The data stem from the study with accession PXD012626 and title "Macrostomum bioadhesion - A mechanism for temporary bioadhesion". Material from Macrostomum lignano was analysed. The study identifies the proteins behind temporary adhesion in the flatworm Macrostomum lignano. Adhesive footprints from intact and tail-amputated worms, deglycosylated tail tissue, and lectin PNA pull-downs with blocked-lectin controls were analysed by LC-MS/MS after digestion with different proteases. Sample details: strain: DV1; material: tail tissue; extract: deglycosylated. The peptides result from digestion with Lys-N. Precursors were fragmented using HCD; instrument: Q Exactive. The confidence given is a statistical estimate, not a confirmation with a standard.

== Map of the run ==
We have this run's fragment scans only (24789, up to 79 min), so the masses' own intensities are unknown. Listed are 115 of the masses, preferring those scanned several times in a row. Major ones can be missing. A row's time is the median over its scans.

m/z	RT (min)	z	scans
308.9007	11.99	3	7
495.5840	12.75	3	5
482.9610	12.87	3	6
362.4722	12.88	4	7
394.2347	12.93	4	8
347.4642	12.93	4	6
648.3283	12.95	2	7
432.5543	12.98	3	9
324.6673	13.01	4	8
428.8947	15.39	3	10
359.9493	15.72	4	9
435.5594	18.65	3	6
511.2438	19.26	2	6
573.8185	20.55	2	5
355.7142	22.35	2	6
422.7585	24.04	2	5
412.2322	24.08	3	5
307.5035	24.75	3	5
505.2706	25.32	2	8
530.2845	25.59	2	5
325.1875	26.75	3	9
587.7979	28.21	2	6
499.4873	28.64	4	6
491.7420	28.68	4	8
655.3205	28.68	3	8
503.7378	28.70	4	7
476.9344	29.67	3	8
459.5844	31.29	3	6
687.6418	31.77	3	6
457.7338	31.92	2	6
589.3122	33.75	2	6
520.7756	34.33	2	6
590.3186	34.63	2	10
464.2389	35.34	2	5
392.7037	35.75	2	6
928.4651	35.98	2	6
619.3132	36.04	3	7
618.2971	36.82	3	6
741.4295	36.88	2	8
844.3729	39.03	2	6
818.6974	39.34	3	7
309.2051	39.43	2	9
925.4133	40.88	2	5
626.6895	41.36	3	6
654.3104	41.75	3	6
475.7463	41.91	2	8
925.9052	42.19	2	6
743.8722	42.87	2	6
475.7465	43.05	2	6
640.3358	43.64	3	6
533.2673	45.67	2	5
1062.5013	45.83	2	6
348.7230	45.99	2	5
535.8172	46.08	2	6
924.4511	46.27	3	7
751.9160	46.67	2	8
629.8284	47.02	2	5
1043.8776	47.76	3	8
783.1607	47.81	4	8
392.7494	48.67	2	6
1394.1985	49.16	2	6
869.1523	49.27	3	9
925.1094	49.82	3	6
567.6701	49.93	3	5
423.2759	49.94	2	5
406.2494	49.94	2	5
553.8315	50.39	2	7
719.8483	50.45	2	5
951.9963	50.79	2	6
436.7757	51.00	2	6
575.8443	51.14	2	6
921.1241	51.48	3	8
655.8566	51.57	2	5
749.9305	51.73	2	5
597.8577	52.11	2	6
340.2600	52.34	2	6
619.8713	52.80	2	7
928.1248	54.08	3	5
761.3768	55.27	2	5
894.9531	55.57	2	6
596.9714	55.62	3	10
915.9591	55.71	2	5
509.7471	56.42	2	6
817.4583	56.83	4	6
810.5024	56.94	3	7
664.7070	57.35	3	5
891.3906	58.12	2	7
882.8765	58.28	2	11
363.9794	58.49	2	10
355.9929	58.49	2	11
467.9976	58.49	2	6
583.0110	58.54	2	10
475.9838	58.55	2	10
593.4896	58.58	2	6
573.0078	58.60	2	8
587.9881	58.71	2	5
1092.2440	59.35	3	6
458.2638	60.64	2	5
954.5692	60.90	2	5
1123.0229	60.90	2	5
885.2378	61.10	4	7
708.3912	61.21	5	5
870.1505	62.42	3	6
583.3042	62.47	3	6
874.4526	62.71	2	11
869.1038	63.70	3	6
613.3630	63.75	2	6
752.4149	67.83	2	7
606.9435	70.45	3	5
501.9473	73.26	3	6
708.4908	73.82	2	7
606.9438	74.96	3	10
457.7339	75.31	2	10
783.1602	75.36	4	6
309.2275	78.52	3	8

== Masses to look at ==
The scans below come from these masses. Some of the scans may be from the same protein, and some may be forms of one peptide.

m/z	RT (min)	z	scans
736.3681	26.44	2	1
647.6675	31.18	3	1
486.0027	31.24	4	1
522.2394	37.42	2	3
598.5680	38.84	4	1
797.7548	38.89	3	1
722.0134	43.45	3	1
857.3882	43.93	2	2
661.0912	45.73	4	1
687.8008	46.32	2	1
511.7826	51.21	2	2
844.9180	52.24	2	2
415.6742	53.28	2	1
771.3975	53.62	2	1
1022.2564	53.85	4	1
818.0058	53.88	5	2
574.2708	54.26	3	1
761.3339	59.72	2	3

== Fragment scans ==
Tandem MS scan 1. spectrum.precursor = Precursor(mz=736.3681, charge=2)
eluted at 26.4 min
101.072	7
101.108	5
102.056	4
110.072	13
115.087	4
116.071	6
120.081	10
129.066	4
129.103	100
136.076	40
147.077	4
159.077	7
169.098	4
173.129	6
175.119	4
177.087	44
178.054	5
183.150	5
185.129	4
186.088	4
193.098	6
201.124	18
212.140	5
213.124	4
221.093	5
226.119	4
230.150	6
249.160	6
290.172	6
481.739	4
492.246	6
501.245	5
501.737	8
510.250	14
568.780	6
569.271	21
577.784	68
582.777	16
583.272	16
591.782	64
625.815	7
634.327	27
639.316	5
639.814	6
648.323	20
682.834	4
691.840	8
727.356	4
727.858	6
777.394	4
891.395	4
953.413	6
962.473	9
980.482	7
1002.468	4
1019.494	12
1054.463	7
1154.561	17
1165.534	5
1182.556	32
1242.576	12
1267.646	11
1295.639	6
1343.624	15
Ions assigned: 101.07 = imm(Q), 101.11 = a1, 102.06 = imm(E), 120.08 = imm(F), 136.08 = imm(Y), 159.08 = y2-H2O, 173.13 = int(IS-CO), 177.09 = y2, 186.09 = int(GQ), 193.10 = int(GY-CO), 201.12 = int(IS), 212.14 = b2-H2O, 213.12 = b2-NH3, 221.09 = int(GY), 230.15 = b2, 290.17 = y3, 481.74 = b8++, 492.25 = b4, 501.25 = b9-H2O++, 501.74 = b9-NH3++, 582.78 = b10-H2O++, 583.27 = b10-NH3++, 591.78 = b10++, 639.32 = b11-H2O++, 639.81 = b11-NH3++, 648.32 = b11++, 682.83 = b12-H2O++, 691.84 = b12++, 727.36 = precursor-H2O++, 727.86 = precursor-NH3++, 777.39 = b6, 962.47 = b8, 980.48 = y9, 1002.47 = b9-NH3, 1019.49 = b9, 1154.56 = a10, 1165.53 = b10-NH3, 1182.56 = b10, 1242.58 = y11, 1267.65 = a11, 1295.64 = b11, 1343.62 = y12
Best match: KTFDREGQGYISA (fairly high, 90%)

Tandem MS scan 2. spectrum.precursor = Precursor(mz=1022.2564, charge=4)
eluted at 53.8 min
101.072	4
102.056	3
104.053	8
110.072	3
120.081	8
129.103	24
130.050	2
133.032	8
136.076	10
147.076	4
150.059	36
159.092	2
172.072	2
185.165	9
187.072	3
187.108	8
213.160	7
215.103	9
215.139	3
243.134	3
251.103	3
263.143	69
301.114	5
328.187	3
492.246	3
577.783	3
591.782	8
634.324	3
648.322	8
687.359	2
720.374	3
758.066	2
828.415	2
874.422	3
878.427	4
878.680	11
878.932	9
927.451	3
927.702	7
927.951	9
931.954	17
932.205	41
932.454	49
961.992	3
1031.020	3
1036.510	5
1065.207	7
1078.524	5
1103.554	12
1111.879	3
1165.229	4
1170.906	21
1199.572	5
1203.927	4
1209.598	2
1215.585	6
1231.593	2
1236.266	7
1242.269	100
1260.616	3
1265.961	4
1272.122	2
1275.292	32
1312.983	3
Compared with scan 1, this peptide measures about 2614.27 Da heavier. Recurring here: that scan's b4, b10++ and b11++.
Ions assigned: 101.07 = imm(Q), 102.06 = imm(E), 104.05 = imm(M), 110.07 = imm(H), 120.08 = imm(F), 136.08 = imm(Y), 150.06 = y1, 185.17 = int(VL-CO), 187.07 = int(EG), 187.11 = int(DV-CO), 213.16 = int(VL), 215.10 = int(DV), 215.14 = int(LT), 243.13 = int(EL), 251.10 = int(SY), 263.14 = y2, 328.19 = int(DVI), 492.25 = b4, 591.78 = b10++, 648.32 = b11++, 720.37 = b19+++, 758.07 = b20+++, 961.99 = b17++, 1065.21 = b28+++, 1103.55 = b29+++, 1170.91 = b31+++, 1203.93 = b32+++, 1242.27 = b33+++, 1275.29 = b34+++, 1312.98 = b35+++
Best match: KTFDREGQGYISAAELRHVLTSYGERLDDSDVDVIM (fairly high, 90%)

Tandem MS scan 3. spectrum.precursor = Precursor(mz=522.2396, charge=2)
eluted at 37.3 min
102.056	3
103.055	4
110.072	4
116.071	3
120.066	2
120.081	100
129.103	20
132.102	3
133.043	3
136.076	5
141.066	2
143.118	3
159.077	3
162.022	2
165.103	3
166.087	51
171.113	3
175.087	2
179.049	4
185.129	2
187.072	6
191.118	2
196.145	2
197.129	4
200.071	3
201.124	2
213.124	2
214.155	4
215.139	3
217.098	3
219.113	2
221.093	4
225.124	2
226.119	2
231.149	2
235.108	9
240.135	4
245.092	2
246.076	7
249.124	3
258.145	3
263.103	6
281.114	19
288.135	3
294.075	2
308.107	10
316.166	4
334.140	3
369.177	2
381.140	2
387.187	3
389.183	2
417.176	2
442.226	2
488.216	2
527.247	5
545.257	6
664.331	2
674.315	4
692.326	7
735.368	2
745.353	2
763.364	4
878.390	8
Ions assigned: 102.06 = imm(E), 120.08 = imm(F), 141.07 = int(GT-H2O), 159.08 = int(GT), 166.09 = y1, 187.07 = int(EG), 191.12 = int(FA-CO), 219.11 = int(FA), 240.14 = b2-H2O, 249.12 = int(TF), 258.15 = b2, 263.10 = y2-H2O, 281.11 = y2, 334.14 = y3-H2O, 369.18 = b3-H2O, 387.19 = b3, 527.25 = b5-H2O, 545.26 = b5, 664.33 = a6, 674.32 = b6-H2O, 692.33 = b6, 735.37 = a7, 745.35 = b7-H2O, 763.36 = b7, 878.39 = b8
Best match: KEEGTFADF (high, 99%)

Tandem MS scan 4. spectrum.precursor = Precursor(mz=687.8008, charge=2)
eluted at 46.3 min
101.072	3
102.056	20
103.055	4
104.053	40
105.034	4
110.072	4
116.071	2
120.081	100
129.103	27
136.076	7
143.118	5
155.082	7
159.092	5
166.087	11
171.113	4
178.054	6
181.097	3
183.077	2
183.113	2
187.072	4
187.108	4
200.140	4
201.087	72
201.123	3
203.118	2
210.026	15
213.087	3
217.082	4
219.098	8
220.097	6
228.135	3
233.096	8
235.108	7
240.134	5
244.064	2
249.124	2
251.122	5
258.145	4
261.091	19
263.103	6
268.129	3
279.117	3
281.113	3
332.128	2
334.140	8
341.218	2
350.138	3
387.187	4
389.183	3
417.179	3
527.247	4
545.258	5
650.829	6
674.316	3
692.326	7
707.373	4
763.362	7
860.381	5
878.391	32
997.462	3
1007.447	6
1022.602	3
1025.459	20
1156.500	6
Compared with scan 3, the neutral mass is about 331.12 Da heavier. The peaks in common include scan 3's b2, b3, b5, b6, b7 and b8.
Ions assigned: 102.06 = imm(E), 104.05 = imm(M), 120.08 = imm(F), 187.07 = int(EG), 201.09 = y2-H2O, 219.10 = y2, 233.10 = int(ME-CO), 235.11 = int(DF-CO), 240.13 = b2-H2O, 249.12 = int(TF), 251.12 = int(FM-CO), 258.15 = b2, 261.09 = int(ME), 263.10 = int(DF), 279.12 = int(FM), 332.13 = y3-H2O, 334.14 = int(FAD), 350.14 = y3, 387.19 = b3, 527.25 = b5-H2O, 545.26 = b5, 674.32 = b6-H2O, 692.33 = b6, 763.36 = b7, 860.38 = b8-H2O, 878.39 = b8, 997.46 = a9, 1007.45 = b9-H2O, 1025.46 = b9, 1156.50 = b10
Best match: KEEGTFADFMEA (high, 99%)

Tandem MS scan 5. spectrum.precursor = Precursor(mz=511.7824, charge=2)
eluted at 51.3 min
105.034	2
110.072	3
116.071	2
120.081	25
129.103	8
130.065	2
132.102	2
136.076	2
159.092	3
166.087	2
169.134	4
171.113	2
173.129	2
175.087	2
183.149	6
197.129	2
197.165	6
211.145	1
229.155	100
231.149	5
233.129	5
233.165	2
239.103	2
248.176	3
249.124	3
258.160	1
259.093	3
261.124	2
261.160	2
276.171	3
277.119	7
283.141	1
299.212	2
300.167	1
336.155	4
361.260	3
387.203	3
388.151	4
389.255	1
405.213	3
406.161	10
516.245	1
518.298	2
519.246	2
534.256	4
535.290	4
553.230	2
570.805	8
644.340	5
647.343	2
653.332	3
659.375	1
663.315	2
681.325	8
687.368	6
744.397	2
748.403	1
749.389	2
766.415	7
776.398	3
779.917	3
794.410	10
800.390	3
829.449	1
Ions assigned: 120.08 = imm(F), 132.10 = y1, 211.15 = y2-H2O, 229.16 = y2, 233.17 = int(FL-CO), 248.18 = a2, 249.12 = int(FE-CO), 258.16 = b2-H2O, 259.09 = int(EE), 261.16 = int(FL), 276.17 = b2, 277.12 = int(FE), 387.20 = b3-H2O, 388.15 = int(FEE-H2O), 405.21 = b3, 406.16 = int(FEE), 516.25 = b4-H2O, 519.25 = int(EEFL), 534.26 = b4, 553.23 = int(FEEF), 653.33 = a5, 663.32 = b5-H2O, 681.33 = b5, 766.42 = a6, 776.40 = b6-H2O, 794.41 = b6
Best match: KFEEFLPI (high, 99%)

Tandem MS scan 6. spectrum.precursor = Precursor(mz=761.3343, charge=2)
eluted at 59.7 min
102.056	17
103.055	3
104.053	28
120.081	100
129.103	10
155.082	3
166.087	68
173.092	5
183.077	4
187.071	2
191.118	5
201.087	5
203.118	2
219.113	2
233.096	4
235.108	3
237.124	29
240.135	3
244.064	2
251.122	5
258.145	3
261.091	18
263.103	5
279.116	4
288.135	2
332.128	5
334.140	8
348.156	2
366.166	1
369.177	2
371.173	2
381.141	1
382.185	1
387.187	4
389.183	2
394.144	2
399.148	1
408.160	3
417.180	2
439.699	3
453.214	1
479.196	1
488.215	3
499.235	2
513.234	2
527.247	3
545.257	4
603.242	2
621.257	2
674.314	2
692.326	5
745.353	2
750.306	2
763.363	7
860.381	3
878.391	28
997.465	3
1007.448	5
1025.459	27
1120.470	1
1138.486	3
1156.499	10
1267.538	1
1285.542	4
Against scan 4, this peptide measures about 147.07 Da heavier. Shared peaks include that scan's b2, b3, b5, b6, b7, b8, b9 and b10. Shifted by that mass: scan 4's y2 to 366.17 (y3 here).
Ions assigned: 102.06 = imm(E), 104.05 = imm(M), 120.08 = imm(F), 166.09 = y1, 173.09 = int(EA-CO), 183.08 = int(EA-H2O), 187.07 = int(EG), 201.09 = int(EA), 219.11 = y2-H2O, 233.10 = int(ME-CO), 235.11 = int(DF-CO), 237.12 = y2, 240.14 = b2-H2O, 251.12 = int(FM-CO), 258.15 = b2, 261.09 = int(ME), 263.10 = int(DF), 279.12 = int(FM), 332.13 = int(MEA), 334.14 = int(FAD), 348.16 = y3-H2O, 366.17 = y3, 369.18 = b3-H2O, 382.19 = b7++, 387.19 = b3, 394.14 = int(DFM), 408.16 = int(FME), 439.70 = b8++, 479.20 = y4-H2O, 513.23 = b9++, 527.25 = b5-H2O, 545.26 = b5, 674.31 = b6-H2O, 692.33 = b6, 745.35 = b7-H2O, 763.36 = b7, 860.38 = b8-H2O, 878.39 = b8, 997.47 = a9, 1007.45 = b9-H2O, 1025.46 = b9, 1138.49 = b10-H2O, 1156.50 = b10, 1267.54 = b11-H2O, 1285.54 = b11
Best match: KEEGTFADFMEAF (high, 99%)

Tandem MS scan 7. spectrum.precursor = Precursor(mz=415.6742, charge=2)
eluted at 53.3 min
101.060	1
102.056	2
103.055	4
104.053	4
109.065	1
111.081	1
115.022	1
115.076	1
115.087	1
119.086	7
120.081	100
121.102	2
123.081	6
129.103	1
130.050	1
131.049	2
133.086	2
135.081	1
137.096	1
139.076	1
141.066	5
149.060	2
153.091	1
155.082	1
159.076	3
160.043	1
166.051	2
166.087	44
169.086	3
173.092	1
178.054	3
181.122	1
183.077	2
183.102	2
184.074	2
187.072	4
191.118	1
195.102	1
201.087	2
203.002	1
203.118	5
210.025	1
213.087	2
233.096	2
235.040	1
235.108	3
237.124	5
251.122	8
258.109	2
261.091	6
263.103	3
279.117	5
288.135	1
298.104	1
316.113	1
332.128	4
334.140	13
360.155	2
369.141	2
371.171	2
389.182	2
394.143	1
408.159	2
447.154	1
Relative to scan 6, this peptide measures about 691.32 Da lighter. Shared peaks include scan 6's y1 and y2. Shifted by that mass: that scan's b8 to 187.07 (b2 here), b9 to 334.14 (b3 here).
Ions assigned: 102.06 = imm(E), 104.05 = imm(M), 120.08 = imm(F), 159.08 = a2, 166.09 = y1, 173.09 = int(EA-CO), 183.08 = int(EA-H2O), 187.07 = b2, 201.09 = int(EA), 233.10 = int(ME-CO), 235.11 = int(DF-CO), 237.12 = y2, 251.12 = int(FM-CO), 261.09 = int(ME), 263.10 = int(DF), 279.12 = int(FM), 332.13 = int(MEA), 334.14 = b3, 394.14 = int(DFM), 408.16 = int(FME)
Best match: ADFMEAF (medium, 65%)

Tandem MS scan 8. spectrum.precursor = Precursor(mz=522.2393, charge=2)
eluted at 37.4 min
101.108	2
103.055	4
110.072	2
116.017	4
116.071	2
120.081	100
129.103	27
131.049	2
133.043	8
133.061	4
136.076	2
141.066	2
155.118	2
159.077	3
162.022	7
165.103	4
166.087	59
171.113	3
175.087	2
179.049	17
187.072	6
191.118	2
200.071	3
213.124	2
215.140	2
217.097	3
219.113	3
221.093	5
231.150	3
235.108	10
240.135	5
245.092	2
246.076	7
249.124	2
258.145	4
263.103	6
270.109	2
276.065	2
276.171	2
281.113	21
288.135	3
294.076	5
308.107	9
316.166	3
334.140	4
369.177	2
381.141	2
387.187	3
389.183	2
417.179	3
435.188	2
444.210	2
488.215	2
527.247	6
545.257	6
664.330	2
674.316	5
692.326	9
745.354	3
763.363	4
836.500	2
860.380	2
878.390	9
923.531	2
The same precursor as scan 3 and at about the same time. The peaks in common include scan 3's b2, b3, b5, b6, b7, b8, y1 and y2.
Ions assigned: 101.11 = a1, 120.08 = imm(F), 141.07 = int(GT-H2O), 159.08 = int(GT), 166.09 = y1, 187.07 = int(EG), 191.12 = int(FA-CO), 219.11 = int(FA), 240.14 = b2-H2O, 249.12 = int(TF), 258.15 = b2, 263.10 = y2-H2O, 281.11 = y2, 334.14 = y3-H2O, 369.18 = b3-H2O, 387.19 = b3, 435.19 = int(EGTF), 444.21 = b4, 527.25 = b5-H2O, 545.26 = b5, 664.33 = a6, 674.32 = b6-H2O, 692.33 = b6, 745.35 = b7-H2O, 763.36 = b7, 860.38 = b8-H2O, 878.39 = b8
Best match: KEEGTFADF (high, 99%)

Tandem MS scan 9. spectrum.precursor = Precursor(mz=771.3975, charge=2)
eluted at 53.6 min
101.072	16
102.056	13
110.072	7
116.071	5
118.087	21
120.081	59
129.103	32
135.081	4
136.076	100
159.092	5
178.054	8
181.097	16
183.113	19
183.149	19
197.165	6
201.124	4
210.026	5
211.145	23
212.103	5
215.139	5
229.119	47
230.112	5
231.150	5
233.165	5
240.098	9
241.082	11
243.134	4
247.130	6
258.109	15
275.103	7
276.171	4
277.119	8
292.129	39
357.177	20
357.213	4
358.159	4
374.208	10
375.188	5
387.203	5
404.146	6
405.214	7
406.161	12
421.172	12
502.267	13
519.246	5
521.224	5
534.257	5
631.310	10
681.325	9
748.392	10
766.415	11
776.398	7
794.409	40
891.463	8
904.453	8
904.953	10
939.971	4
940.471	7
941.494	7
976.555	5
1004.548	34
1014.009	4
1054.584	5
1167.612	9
Against scan 5, this peptide measures about 519.23 Da heavier. Shared peaks include that scan's b2, b3, b4, b5 and b6. Shifted by that mass: that scan's y2 to 748.39 (y6 here).
Ions assigned: 101.07 = imm(Q), 102.06 = imm(E), 118.09 = y1, 120.08 = imm(F), 136.08 = imm(Y), 183.15 = int(LP-CO), 211.15 = int(LP), 229.12 = y2-H2O, 230.11 = int(QE-CO), 240.10 = int(QE-H2O), 247.13 = y2, 258.11 = int(QE), 276.17 = b2, 277.12 = int(FE), 292.13 = int(YQ), 357.18 = y3-H2O, 358.16 = y3-NH3, 374.21 = int(PIY), 375.19 = y3, 387.20 = b3-H2O, 405.21 = b3, 406.16 = int(FEE), 421.17 = int(YQE), 502.27 = int(PIYQ), 519.25 = int(EEFL), 521.22 = y4-NH3, 534.26 = b4, 631.31 = int(PIYQE), 681.33 = b5, 748.39 = y6, 766.42 = a6, 776.40 = b6-H2O, 794.41 = b6, 891.46 = b7, 976.56 = a8, 1004.55 = b8, 1167.61 = b9
Best match: KFEEFLPIYQEV (high, 99%)

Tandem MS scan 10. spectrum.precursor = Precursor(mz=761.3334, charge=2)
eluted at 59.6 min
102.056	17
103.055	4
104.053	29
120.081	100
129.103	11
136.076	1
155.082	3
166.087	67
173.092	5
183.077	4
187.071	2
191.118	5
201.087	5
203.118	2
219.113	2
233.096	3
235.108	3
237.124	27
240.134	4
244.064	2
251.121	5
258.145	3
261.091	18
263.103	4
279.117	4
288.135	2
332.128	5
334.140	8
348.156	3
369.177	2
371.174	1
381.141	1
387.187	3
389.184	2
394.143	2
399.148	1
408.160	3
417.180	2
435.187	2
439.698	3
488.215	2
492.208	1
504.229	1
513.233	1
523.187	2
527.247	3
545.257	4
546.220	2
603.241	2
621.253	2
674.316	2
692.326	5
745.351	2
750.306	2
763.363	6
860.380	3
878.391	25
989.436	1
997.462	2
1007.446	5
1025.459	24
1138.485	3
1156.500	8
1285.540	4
Same precursor as scan 6 and at about the same time. Recurring here: that scan's b8, b8++, b9, b9++, b10, b11, y1 and y2.
Ions assigned: 102.06 = imm(E), 104.05 = imm(M), 120.08 = imm(F), 166.09 = y1, 173.09 = int(EA-CO), 183.08 = int(EA-H2O), 187.07 = int(EG), 201.09 = int(EA), 219.11 = y2-H2O, 233.10 = int(ME-CO), 235.11 = int(DF-CO), 237.12 = y2, 240.13 = b2-H2O, 251.12 = int(FM-CO), 258.15 = b2, 261.09 = int(ME), 263.10 = int(DF), 279.12 = int(FM), 332.13 = int(MEA), 334.14 = int(FAD), 348.16 = y3-H2O, 369.18 = b3-H2O, 387.19 = b3, 394.14 = int(DFM), 408.16 = int(FME), 435.19 = int(EGTF), 439.70 = b8++, 504.23 = b9-H2O++, 513.23 = b9++, 523.19 = int(DFME), 527.25 = b5-H2O, 545.26 = b5, 674.32 = b6-H2O, 692.33 = b6, 745.35 = b7-H2O, 763.36 = b7, 860.38 = b8-H2O, 878.39 = b8, 997.46 = a9, 1007.45 = b9-H2O, 1025.46 = b9, 1138.49 = b10-H2O, 1156.50 = b10, 1285.54 = b11
Best match: KEEGTFADFMEAF (high, 99%)

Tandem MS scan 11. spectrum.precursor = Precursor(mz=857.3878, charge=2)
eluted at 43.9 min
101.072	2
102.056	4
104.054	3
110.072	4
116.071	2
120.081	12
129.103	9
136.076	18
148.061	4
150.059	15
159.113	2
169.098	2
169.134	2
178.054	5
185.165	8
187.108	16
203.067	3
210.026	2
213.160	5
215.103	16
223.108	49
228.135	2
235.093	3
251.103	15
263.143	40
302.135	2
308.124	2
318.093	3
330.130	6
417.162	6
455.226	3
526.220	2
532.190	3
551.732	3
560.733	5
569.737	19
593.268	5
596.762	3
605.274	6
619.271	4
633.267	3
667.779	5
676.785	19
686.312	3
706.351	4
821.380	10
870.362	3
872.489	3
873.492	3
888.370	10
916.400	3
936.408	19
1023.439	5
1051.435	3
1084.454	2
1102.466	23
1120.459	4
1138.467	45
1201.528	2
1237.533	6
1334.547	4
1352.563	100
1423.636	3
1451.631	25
Ions assigned: 102.06 = imm(E), 104.05 = imm(M), 136.08 = imm(Y), 150.06 = y1, 185.17 = int(VI-CO), 187.11 = int(DV-CO), 203.07 = int(DS), 213.16 = int(VI), 215.10 = int(DV), 223.11 = a2, 251.10 = b2, 263.14 = y2, 302.14 = int(SDV), 308.12 = b3, 318.09 = int(DDS), 330.13 = int(DVD), 417.16 = int(DSDV), 560.73 = b10-H2O++, 569.74 = b10++, 593.27 = b5, 619.27 = b11++, 667.78 = b12-H2O++, 676.79 = b12++, 706.35 = b6, 821.38 = b7, 936.41 = b8, 1023.44 = b9, 1120.46 = b10-H2O, 1138.47 = b10, 1237.53 = b11, 1334.55 = b12-H2O, 1352.56 = b12, 1423.64 = a13, 1451.63 = b13
Best match: SYGERLDDSDVDVIM (high, 99%)

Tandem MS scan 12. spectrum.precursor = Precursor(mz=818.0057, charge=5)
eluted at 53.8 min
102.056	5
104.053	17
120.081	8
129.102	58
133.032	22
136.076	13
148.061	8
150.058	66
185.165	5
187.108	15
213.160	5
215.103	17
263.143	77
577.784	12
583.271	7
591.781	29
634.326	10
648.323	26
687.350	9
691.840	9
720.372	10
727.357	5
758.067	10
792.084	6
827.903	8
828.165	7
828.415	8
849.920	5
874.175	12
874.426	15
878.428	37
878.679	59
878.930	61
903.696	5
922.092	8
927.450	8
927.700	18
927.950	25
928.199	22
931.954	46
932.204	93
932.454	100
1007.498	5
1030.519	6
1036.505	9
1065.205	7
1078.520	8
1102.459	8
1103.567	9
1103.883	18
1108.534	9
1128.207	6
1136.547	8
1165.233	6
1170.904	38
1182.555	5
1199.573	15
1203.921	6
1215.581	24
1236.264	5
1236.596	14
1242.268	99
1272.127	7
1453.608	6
Same neutral mass as scan 2, at another charge and at about the same time. Shared peaks include that scan's b19+++, b20+++, b28+++, b31+++, b32+++, b33+++, y1 and y2.
Ions assigned: 102.06 = imm(E), 104.05 = imm(M), 120.08 = imm(F), 136.08 = imm(Y), 150.06 = y1, 263.14 = y2, 583.27 = b10-NH3++, 591.78 = b10++, 648.32 = b11++, 687.35 = b18+++, 691.84 = b12++, 720.37 = b19+++, 727.36 = b13++, 758.07 = b20+++, 878.43 = y23+++, 1030.52 = b18++, 1065.21 = b28+++, 1103.88 = y30+++, 1170.90 = b31+++, 1182.56 = b10, 1203.92 = b32+++, 1242.27 = b33+++
Best match: KTFDREGQGYISAAELRHVLTSYGERLDDSDVDVIM (fairly high, 90%)

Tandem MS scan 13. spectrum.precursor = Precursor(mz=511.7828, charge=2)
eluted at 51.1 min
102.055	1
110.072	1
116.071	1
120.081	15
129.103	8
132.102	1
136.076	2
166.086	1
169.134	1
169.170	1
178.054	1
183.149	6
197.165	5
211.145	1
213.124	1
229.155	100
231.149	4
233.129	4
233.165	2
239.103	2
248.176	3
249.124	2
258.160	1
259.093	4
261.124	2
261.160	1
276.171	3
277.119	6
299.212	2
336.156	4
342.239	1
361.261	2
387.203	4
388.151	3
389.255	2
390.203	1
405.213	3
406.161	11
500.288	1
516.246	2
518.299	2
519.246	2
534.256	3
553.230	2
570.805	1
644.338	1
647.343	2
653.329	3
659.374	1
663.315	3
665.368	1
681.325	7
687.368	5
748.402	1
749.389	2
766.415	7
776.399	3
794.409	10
The same precursor as scan 5 and at about the same time. The peaks in common include that scan's b2, b3, b4, b5, b6, y1 and y2.
Ions assigned: 102.06 = imm(E), 120.08 = imm(F), 132.10 = y1, 211.15 = y2-H2O, 229.16 = y2, 233.17 = int(FL-CO), 248.18 = a2, 249.12 = int(FE-CO), 258.16 = b2-H2O, 259.09 = int(EE), 261.16 = int(FL), 276.17 = b2, 277.12 = int(FE), 342.24 = y3, 387.20 = b3-H2O, 388.15 = int(FEE-H2O), 390.20 = int(EFL), 405.21 = b3, 406.16 = int(FEE), 516.25 = b4-H2O, 519.25 = int(EEFL), 534.26 = b4, 553.23 = int(FEEF), 653.33 = a5, 663.32 = b5-H2O, 681.33 = b5, 766.42 = a6, 776.40 = b6-H2O, 794.41 = b6
Best match: KFEEFLPI (high, 99%)

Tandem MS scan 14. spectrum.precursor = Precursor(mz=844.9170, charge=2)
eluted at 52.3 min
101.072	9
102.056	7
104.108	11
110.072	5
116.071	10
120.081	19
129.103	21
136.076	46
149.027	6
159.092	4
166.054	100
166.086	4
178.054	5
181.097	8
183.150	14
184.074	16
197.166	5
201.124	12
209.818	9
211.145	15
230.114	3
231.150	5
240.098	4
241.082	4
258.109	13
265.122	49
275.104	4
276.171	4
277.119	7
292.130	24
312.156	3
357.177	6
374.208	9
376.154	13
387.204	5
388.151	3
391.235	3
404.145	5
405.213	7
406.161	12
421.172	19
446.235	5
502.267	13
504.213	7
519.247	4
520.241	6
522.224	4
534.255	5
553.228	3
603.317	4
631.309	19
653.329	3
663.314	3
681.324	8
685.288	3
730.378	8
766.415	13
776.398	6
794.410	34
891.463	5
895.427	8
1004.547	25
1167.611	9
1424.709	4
Against scan 9, the neutral mass is about 147.04 Da heavier. Shared peaks include that scan's b2, b3, b4, b5, b6, b7, b8 and b9. Moved by the same mass: scan 9's y1 to 265.12 (y2 here), y3 to 522.22 (y4 here), y6 to 895.43 (y7 here).
Ions assigned: 101.07 = imm(Q), 102.06 = imm(E), 120.08 = imm(F), 136.08 = imm(Y), 166.05 = y1, 183.15 = int(LP-CO), 201.12 = y2-CH4SO, 211.15 = int(LP), 230.11 = int(QE-CO), 240.10 = int(QE-H2O), 258.11 = int(QE), 265.12 = y2, 276.17 = b2, 277.12 = int(FE), 292.13 = int(YQ), 357.18 = int(QEV), 374.21 = int(PIY), 376.15 = y3-H2O, 387.20 = b3-H2O, 388.15 = int(FEE-H2O), 405.21 = b3, 406.16 = int(FEE), 421.17 = int(YQE), 446.24 = b7++, 502.27 = int(PIYQ), 504.21 = y4-H2O, 519.25 = int(EEFL), 520.24 = int(YQEV), 522.22 = y4, 534.26 = b4, 553.23 = int(FEEF), 631.31 = int(PIYQE), 653.33 = a5, 663.31 = b5-H2O, 681.32 = b5, 685.29 = y5, 730.38 = int(PIYQEV), 766.42 = a6, 776.40 = b6-H2O, 794.41 = b6, 891.46 = b7, 895.43 = y7, 1004.55 = b8, 1167.61 = b9, 1424.71 = b11
Best match: KFEEFLPIYQEVM[Oxidation] (high, 99%)

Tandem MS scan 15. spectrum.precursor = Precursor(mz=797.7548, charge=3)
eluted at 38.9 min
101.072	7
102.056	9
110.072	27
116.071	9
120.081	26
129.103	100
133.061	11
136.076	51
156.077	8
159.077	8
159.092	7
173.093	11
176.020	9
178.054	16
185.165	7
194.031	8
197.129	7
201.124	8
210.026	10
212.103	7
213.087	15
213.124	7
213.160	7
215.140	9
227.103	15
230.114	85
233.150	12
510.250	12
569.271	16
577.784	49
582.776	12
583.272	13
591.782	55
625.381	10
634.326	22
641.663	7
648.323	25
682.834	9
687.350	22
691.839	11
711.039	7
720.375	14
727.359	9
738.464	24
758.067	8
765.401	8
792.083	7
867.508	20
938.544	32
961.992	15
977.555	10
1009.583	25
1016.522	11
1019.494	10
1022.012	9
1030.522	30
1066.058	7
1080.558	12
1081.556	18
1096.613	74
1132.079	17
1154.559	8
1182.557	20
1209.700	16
Compared with scan 1, this peptide measures about 919.52 Da heavier. Shared peaks include scan 1's b9, b10, b10++, b11++ and b12++. Moved by the same mass: scan 1's y2 to 1096.61 (y10 here), y3 to 1209.70 (y11 here).
Ions assigned: 101.07 = imm(Q), 102.06 = y1-H2O, 110.07 = imm(H), 120.08 = imm(F), 136.08 = imm(Y), 159.08 = int(SA), 185.17 = int(VL-CO), 201.12 = int(IS), 212.10 = int(SAA-H2O), 213.12 = b2-NH3, 213.16 = int(VL), 215.14 = y2-H2O, 230.11 = int(SAA), 233.15 = y2, 510.25 = b9++, 582.78 = b10-H2O++, 583.27 = b10-NH3++, 591.78 = b10++, 625.38 = y5, 648.32 = b11++, 682.83 = b12-H2O++, 691.84 = b12++, 727.36 = b13++, 738.46 = y6, 792.08 = precursor-NH3+++, 867.51 = y7, 938.54 = y8, 961.99 = b17++, 1009.58 = y9, 1019.49 = b9, 1022.01 = b18-NH3++, 1030.52 = b18++, 1081.56 = y19++, 1096.61 = y10, 1132.08 = y20++, 1154.56 = a10, 1182.56 = b10, 1209.70 = y11
Best match: KTFDREGQGYISAAELRHVLT (high, 99%)

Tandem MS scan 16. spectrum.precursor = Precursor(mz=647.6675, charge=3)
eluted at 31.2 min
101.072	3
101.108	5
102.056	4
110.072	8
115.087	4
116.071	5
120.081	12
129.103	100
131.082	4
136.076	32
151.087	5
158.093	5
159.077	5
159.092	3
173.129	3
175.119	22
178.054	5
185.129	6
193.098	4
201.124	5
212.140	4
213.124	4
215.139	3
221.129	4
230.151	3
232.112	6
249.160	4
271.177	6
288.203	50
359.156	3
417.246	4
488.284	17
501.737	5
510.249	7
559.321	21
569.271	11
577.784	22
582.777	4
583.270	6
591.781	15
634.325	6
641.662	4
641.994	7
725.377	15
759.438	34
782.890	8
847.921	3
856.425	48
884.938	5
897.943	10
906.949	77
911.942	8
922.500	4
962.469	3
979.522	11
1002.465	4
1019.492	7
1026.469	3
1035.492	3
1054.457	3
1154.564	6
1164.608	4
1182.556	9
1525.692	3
Against scan 15, the neutral mass is about 450.26 Da lighter. The peaks in common include that scan's b9, b9++, b10 and b10++. Shifted by that mass: scan 15's y5 to 175.12 (y1 here), y6 to 288.20 (y2 here), y7 to 417.25 (y3 here), y8 to 488.28 (y4 here), y9 to 559.32 (y5 here).
Ions assigned: 101.07 = imm(Q), 101.11 = a1, 102.06 = imm(E), 120.08 = imm(F), 131.08 = int(SA-CO), 136.08 = imm(Y), 158.09 = y1-NH3, 159.08 = int(SA), 173.13 = int(IS-CO), 175.12 = y1, 201.12 = int(IS), 212.14 = b2-H2O, 213.12 = b2-NH3, 230.15 = b2, 271.18 = y2-NH3, 288.20 = y2, 359.16 = int(SAAE), 417.25 = y3, 488.28 = y4, 501.74 = b9-NH3++, 510.25 = b9++, 559.32 = y5, 582.78 = b10-H2O++, 583.27 = b10-NH3++, 591.78 = b10++, 641.66 = precursor-H2O+++, 641.99 = precursor-NH3+++, 725.38 = y13++, 759.44 = y7, 782.89 = y14++, 856.43 = y15++, 897.94 = y16-H2O++, 906.95 = y16++, 922.50 = y8, 962.47 = b8, 979.52 = y9, 1002.47 = b9-NH3, 1019.49 = b9, 1154.56 = a10, 1164.61 = y11, 1182.56 = b10
Best match: KTFDREGQGYISAAELR (high, 99%)

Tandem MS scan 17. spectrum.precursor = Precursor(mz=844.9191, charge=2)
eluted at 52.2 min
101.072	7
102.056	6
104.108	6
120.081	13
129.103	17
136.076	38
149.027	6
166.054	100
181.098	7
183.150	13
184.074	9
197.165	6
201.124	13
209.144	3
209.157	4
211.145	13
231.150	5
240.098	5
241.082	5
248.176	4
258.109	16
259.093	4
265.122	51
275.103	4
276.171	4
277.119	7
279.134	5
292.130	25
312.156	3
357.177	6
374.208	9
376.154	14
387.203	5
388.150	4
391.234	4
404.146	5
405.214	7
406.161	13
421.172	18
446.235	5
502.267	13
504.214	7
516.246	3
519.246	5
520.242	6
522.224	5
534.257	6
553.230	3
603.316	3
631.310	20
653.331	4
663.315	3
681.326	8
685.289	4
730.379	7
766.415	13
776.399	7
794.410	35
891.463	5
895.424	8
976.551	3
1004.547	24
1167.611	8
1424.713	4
Same precursor as scan 14 and at about the same time. Recurring here: that scan's b8, b9, b11, y1, y2, y4, y5 and y7.
Ions assigned: 101.07 = imm(Q), 102.06 = imm(E), 120.08 = imm(F), 136.08 = imm(Y), 166.05 = y1, 183.15 = int(LP-CO), 201.12 = y2-CH4SO, 211.15 = int(LP), 240.10 = int(QE-H2O), 241.08 = int(EE-H2O), 248.18 = a2, 258.11 = int(QE), 259.09 = int(EE), 265.12 = y2, 276.17 = b2, 277.12 = int(FE), 292.13 = int(YQ), 357.18 = int(QEV), 374.21 = int(PIY), 376.15 = y3-H2O, 387.20 = b3-H2O, 388.15 = int(FEE-H2O), 405.21 = b3, 406.16 = int(FEE), 421.17 = int(YQE), 446.24 = b7++, 502.27 = int(PIYQ), 504.21 = y4-H2O, 516.25 = b4-H2O, 519.25 = int(EEFL), 520.24 = int(YQEV), 522.22 = y4, 534.26 = b4, 553.23 = int(FEEF), 631.31 = int(PIYQE), 653.33 = a5, 663.32 = b5-H2O, 681.33 = b5, 685.29 = y5, 730.38 = int(PIYQEV), 766.42 = a6, 776.40 = b6-H2O, 794.41 = b6, 891.46 = b7, 895.42 = y7, 976.55 = a8, 1004.55 = b8, 1167.61 = b9, 1424.71 = b11
Best match: KFEEFLPIYQEVM[Oxidation] (high, 99%)

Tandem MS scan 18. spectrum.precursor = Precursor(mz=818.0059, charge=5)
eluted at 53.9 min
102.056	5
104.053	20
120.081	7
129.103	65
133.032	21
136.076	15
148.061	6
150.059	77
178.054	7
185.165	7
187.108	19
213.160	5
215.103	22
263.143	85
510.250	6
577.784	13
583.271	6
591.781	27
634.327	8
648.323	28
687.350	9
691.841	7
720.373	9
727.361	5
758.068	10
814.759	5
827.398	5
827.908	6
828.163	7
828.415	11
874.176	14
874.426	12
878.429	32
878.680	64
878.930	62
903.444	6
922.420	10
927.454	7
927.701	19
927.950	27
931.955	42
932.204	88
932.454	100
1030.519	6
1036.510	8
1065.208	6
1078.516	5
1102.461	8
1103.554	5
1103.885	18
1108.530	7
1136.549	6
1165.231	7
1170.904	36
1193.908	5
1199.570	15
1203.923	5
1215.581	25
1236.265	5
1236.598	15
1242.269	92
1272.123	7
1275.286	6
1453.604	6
The same precursor as scan 12 and at about the same time. The peaks in common include scan 12's b28+++, b31+++, b32+++, b33+++, y1, y2, y23+++ and y30+++.
Ions assigned: 102.06 = imm(E), 104.05 = imm(M), 120.08 = imm(F), 136.08 = imm(Y), 150.06 = y1, 185.17 = int(VL-CO), 187.11 = int(DV-CO), 213.16 = int(VL), 215.10 = int(DV), 263.14 = y2, 510.25 = b9++, 583.27 = b10-NH3++, 591.78 = b10++, 648.32 = b11++, 687.35 = b18+++, 691.84 = b12++, 720.37 = b19+++, 727.36 = b13++, 758.07 = b20+++, 827.40 = b15++, 878.43 = y23+++, 1030.52 = b18++, 1065.21 = b28+++, 1103.55 = b29+++, 1103.89 = y30+++, 1170.90 = b31+++, 1203.92 = b32+++, 1242.27 = b33+++, 1275.29 = b34+++
Best match: KTFDREGQGYISAAELRHVLTSYGERLDDSDVDVIM (fairly high, 90%)

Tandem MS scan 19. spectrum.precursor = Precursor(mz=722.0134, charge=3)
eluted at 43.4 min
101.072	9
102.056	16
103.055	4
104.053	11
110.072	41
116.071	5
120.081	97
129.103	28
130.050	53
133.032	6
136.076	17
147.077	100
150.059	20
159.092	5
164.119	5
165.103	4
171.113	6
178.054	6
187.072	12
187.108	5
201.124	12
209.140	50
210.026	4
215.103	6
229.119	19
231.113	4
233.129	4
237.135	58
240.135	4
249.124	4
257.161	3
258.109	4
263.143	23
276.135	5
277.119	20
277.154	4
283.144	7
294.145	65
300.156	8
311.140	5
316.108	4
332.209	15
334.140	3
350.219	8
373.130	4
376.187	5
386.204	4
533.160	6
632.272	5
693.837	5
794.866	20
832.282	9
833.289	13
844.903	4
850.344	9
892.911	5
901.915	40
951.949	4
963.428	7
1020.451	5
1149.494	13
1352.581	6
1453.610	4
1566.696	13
Against scan 11, the neutral mass is about 450.26 Da heavier. Shared peaks include that scan's y1 and y2. Moved by the same mass, divided by the ion's charge: that scan's b10++ to 794.87 (b14++ here), b12++ to 901.92 (b16++ here).
Ions assigned: 102.06 = imm(E), 104.05 = imm(M), 110.07 = imm(H), 136.08 = imm(Y), 150.06 = y1, 209.14 = a2, 237.14 = b2, 263.14 = y2, 332.21 = b3-H2O, 350.22 = b3, 693.84 = b12++, 794.87 = b14++, 892.91 = b16-H2O++, 901.92 = b16++
Best match: HVLTSYGERLDDSDVDVIM (fairly high, 90%)

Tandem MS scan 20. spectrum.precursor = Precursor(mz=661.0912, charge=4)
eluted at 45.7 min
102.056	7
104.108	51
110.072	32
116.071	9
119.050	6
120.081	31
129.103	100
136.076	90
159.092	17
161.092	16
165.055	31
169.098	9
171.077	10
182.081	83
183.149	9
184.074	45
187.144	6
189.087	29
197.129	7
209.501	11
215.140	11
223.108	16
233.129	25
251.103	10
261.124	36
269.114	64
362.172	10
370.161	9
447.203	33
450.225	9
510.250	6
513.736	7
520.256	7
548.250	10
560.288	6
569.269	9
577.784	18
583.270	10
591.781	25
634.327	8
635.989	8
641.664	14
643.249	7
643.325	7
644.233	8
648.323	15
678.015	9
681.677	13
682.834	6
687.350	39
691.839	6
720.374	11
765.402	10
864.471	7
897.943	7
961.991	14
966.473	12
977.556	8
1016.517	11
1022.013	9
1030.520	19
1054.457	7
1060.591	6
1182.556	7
Against scan 15, this peptide measures about 250.09 Da heavier. Shared peaks include that scan's b9++, b10, b10++, b11++, b12++, b17++ and b18++.
Ions assigned: 102.06 = imm(E), 110.07 = imm(H), 120.08 = imm(F), 136.08 = imm(Y), 161.09 = int(TS-CO), 171.08 = int(TS-H2O), 182.08 = y1, 187.14 = int(LT-CO), 189.09 = int(TS), 197.13 = int(LT-H2O), 215.14 = int(LT), 251.10 = y2-H2O, 269.11 = y2, 370.16 = y3, 510.25 = b9++, 520.26 = int(TFDR), 548.25 = int(FDRE), 583.27 = b10-NH3++, 591.78 = b10++, 641.66 = b17+++, 648.32 = b11++, 682.83 = b12-H2O++, 687.35 = b18+++, 691.84 = b12++, 720.37 = b19+++, 961.99 = b17++, 1022.01 = b18-NH3++, 1030.52 = b18++, 1182.56 = b10
Best match: KTFDREGQGYISAAELRHVLTSY (fairly high, 90%)

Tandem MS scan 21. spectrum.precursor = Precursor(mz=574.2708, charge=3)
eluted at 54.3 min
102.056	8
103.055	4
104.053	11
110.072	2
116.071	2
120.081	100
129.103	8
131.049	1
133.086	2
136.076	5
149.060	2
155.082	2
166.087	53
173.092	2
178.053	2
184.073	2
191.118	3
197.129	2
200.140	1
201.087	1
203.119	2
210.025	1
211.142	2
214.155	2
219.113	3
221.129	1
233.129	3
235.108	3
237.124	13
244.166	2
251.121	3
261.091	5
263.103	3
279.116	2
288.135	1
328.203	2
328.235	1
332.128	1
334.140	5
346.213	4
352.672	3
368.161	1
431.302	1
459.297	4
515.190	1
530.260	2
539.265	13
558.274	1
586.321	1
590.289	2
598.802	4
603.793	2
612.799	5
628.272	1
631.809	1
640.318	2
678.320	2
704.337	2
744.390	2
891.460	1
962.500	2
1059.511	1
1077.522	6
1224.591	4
Relative to scan 6, the neutral mass is about 199.14 Da heavier. The peaks in common include that scan's y1 and y2. Moved by the same mass: scan 6's b3 to 586.32 (b5 here), b5 to 744.39 (b7 here), b6 to 891.46 (b8 here), b7 to 962.50 (b9 here), b8 to 1077.52 (b10 here).
Ions assigned: 102.06 = imm(E), 104.05 = imm(M), 120.08 = imm(F), 166.09 = y1, 173.09 = int(EA-CO), 200.14 = b2, 201.09 = int(EA), 219.11 = y2-H2O, 235.11 = int(DF-CO), 237.12 = y2, 251.12 = int(FM-CO), 261.09 = int(ME), 263.10 = int(DF), 279.12 = int(FM), 328.24 = b3, 332.13 = int(MEA), 334.14 = int(FAD), 530.26 = b10-H2O++, 539.27 = b10++, 586.32 = b5, 603.79 = b11-H2O++, 612.80 = b11++, 678.32 = b12++, 744.39 = b7, 891.46 = b8, 962.50 = b9, 1059.51 = b10-H2O, 1077.52 = b10, 1224.59 = b11
Best match: KAKEEGTFADFMEAF (high, 99%)

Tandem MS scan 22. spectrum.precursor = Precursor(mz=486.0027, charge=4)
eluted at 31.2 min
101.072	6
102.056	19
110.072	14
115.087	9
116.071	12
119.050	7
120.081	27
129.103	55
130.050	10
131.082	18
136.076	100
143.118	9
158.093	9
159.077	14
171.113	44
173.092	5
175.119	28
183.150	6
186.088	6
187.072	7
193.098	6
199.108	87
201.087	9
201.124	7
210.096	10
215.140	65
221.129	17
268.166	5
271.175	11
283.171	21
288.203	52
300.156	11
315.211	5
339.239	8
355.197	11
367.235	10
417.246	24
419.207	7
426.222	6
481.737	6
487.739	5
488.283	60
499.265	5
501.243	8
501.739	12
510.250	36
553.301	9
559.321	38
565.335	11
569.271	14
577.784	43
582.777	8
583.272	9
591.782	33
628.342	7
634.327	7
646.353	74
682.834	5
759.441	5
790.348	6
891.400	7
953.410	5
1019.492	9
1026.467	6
Same neutral mass as scan 16, at another charge and at about the same time. Recurring here: that scan's b9++, b10++, y1, y2, y3, y4, y5 and y7.
Ions assigned: 101.07 = imm(Q), 102.06 = imm(E), 120.08 = imm(F), 131.08 = int(SA-CO), 136.08 = imm(Y), 158.09 = y1-NH3, 159.08 = int(SA), 173.09 = int(AE-CO), 175.12 = y1, 186.09 = int(GQ), 187.07 = int(EG), 201.09 = int(AE), 201.12 = int(IS), 271.18 = y2-NH3, 288.20 = y2, 417.25 = y3, 419.21 = int(FDR), 481.74 = b8++, 488.28 = y4, 501.24 = b9-H2O++, 501.74 = b9-NH3++, 510.25 = b9++, 559.32 = y5, 582.78 = b10-H2O++, 583.27 = b10-NH3++, 591.78 = b10++, 628.34 = y6-H2O, 646.35 = y6, 682.83 = b12-H2O++, 759.44 = y7, 1019.49 = b9
Best match: KTFDREGQGYISAAELR (high, 99%)

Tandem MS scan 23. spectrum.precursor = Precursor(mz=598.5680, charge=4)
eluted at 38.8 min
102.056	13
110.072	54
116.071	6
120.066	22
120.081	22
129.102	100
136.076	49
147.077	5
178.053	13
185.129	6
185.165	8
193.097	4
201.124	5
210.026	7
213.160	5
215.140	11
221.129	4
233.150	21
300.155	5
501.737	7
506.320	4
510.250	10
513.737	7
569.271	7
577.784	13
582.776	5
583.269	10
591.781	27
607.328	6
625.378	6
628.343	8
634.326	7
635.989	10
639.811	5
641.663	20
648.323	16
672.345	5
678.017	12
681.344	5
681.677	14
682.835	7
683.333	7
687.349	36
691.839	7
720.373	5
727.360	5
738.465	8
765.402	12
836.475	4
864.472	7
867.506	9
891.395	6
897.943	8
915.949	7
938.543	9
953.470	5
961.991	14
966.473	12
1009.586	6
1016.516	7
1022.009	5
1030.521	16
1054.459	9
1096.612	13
Same neutral mass as scan 15, at another charge and at about the same time. Shared peaks include scan 15's b18++, y2, y5, y6, y7, y8, y9 and y10.
Ions assigned: 102.06 = y1-H2O, 110.07 = imm(H), 120.07 = y1, 120.08 = imm(F), 136.08 = imm(Y), 185.17 = int(VL-CO), 201.12 = int(IS), 213.16 = int(VL), 215.14 = y2-H2O, 233.15 = y2, 501.74 = b9-NH3++, 506.32 = int(LRHV), 510.25 = b9++, 582.78 = b10-H2O++, 583.27 = b10-NH3++, 591.78 = b10++, 625.38 = y5, 639.81 = b11-NH3++, 641.66 = b17+++, 648.32 = b11++, 672.35 = y18+++, 682.84 = b12-H2O++, 683.33 = b12-H2O++ 13C, 687.35 = b18+++, 691.84 = b12++, 720.37 = b19+++, 727.36 = b13++, 738.47 = y6, 867.51 = y7, 938.54 = y8, 953.47 = b17-NH3++, 961.99 = b17++, 1009.59 = y9, 1022.01 = b18-NH3++, 1030.52 = b18++, 1096.61 = y10
Best match: KTFDREGQGYISAAELRHVLT (high, 99%)

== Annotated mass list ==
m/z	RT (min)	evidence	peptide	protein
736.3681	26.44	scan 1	KTFDREGQGYISA	EF-hand domain-containing protein (A0A267GMP6)
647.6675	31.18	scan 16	KTFDREGQGYISAAELR	EF-hand domain-containing protein (A0A267GMP6)
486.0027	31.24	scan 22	KTFDREGQGYISAAELR	EF-hand domain-containing protein (A0A267GMP6)
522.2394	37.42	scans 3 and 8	KEEGTFADF	EF-hand domain-containing protein (A0A267GMP6)
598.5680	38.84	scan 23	KTFDREGQGYISAAELRHVLT	EF-hand domain-containing protein (A0A267GMP6)
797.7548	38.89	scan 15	KTFDREGQGYISAAELRHVLT	EF-hand domain-containing protein (A0A267GMP6)
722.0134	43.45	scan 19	HVLTSYGERLDDSDVDVIM	EF-hand domain-containing protein (A0A267GMP6)
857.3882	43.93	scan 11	SYGERLDDSDVDVIM	EF-hand domain-containing protein (A0A267GMP6)
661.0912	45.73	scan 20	KTFDREGQGYISAAELRHVLTSY	EF-hand domain-containing protein (A0A267GMP6)
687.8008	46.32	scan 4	KEEGTFADFMEA	EF-hand domain-containing protein (A0A267GMP6)
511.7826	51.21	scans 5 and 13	KFEEFLPI	EF-hand domain-containing protein (A0A267GMP6)
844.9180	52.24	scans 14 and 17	KFEEFLPIYQEVM[Oxidation]	EF-hand domain-containing protein (A0A267GMP6)
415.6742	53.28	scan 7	ADFMEAF (uncertain)	EF-hand domain-containing protein (A0A267GMP6), if the peptide is right
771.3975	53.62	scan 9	KFEEFLPIYQEV	EF-hand domain-containing protein (A0A267GMP6)
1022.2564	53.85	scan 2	KTFDREGQGYISAAELRHVLTSYGERLDDSDVDVIM	EF-hand domain-containing protein (A0A267GMP6)
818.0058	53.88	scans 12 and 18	KTFDREGQGYISAAELRHVLTSYGERLDDSDVDVIM	EF-hand domain-containing protein (A0A267GMP6)
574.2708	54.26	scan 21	KAKEEGTFADFMEAF	EF-hand domain-containing protein (A0A267GMP6)
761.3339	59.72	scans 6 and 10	KEEGTFADFMEAF	EF-hand domain-containing protein (A0A267GMP6)

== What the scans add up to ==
- Scans 1, 2, 3, 4, 5, 6, 8, 9, 10, 11, 12, 13, 14, 15, 16, 17, 18, 19, 20, 21, 22 and 23: 14 peptides of EF-hand domain-containing protein (BOX15_Mlig029894g3, A0A267GMP6). These scans cover residues 113-176 of its 204 residues. Scan 7 may belong here too.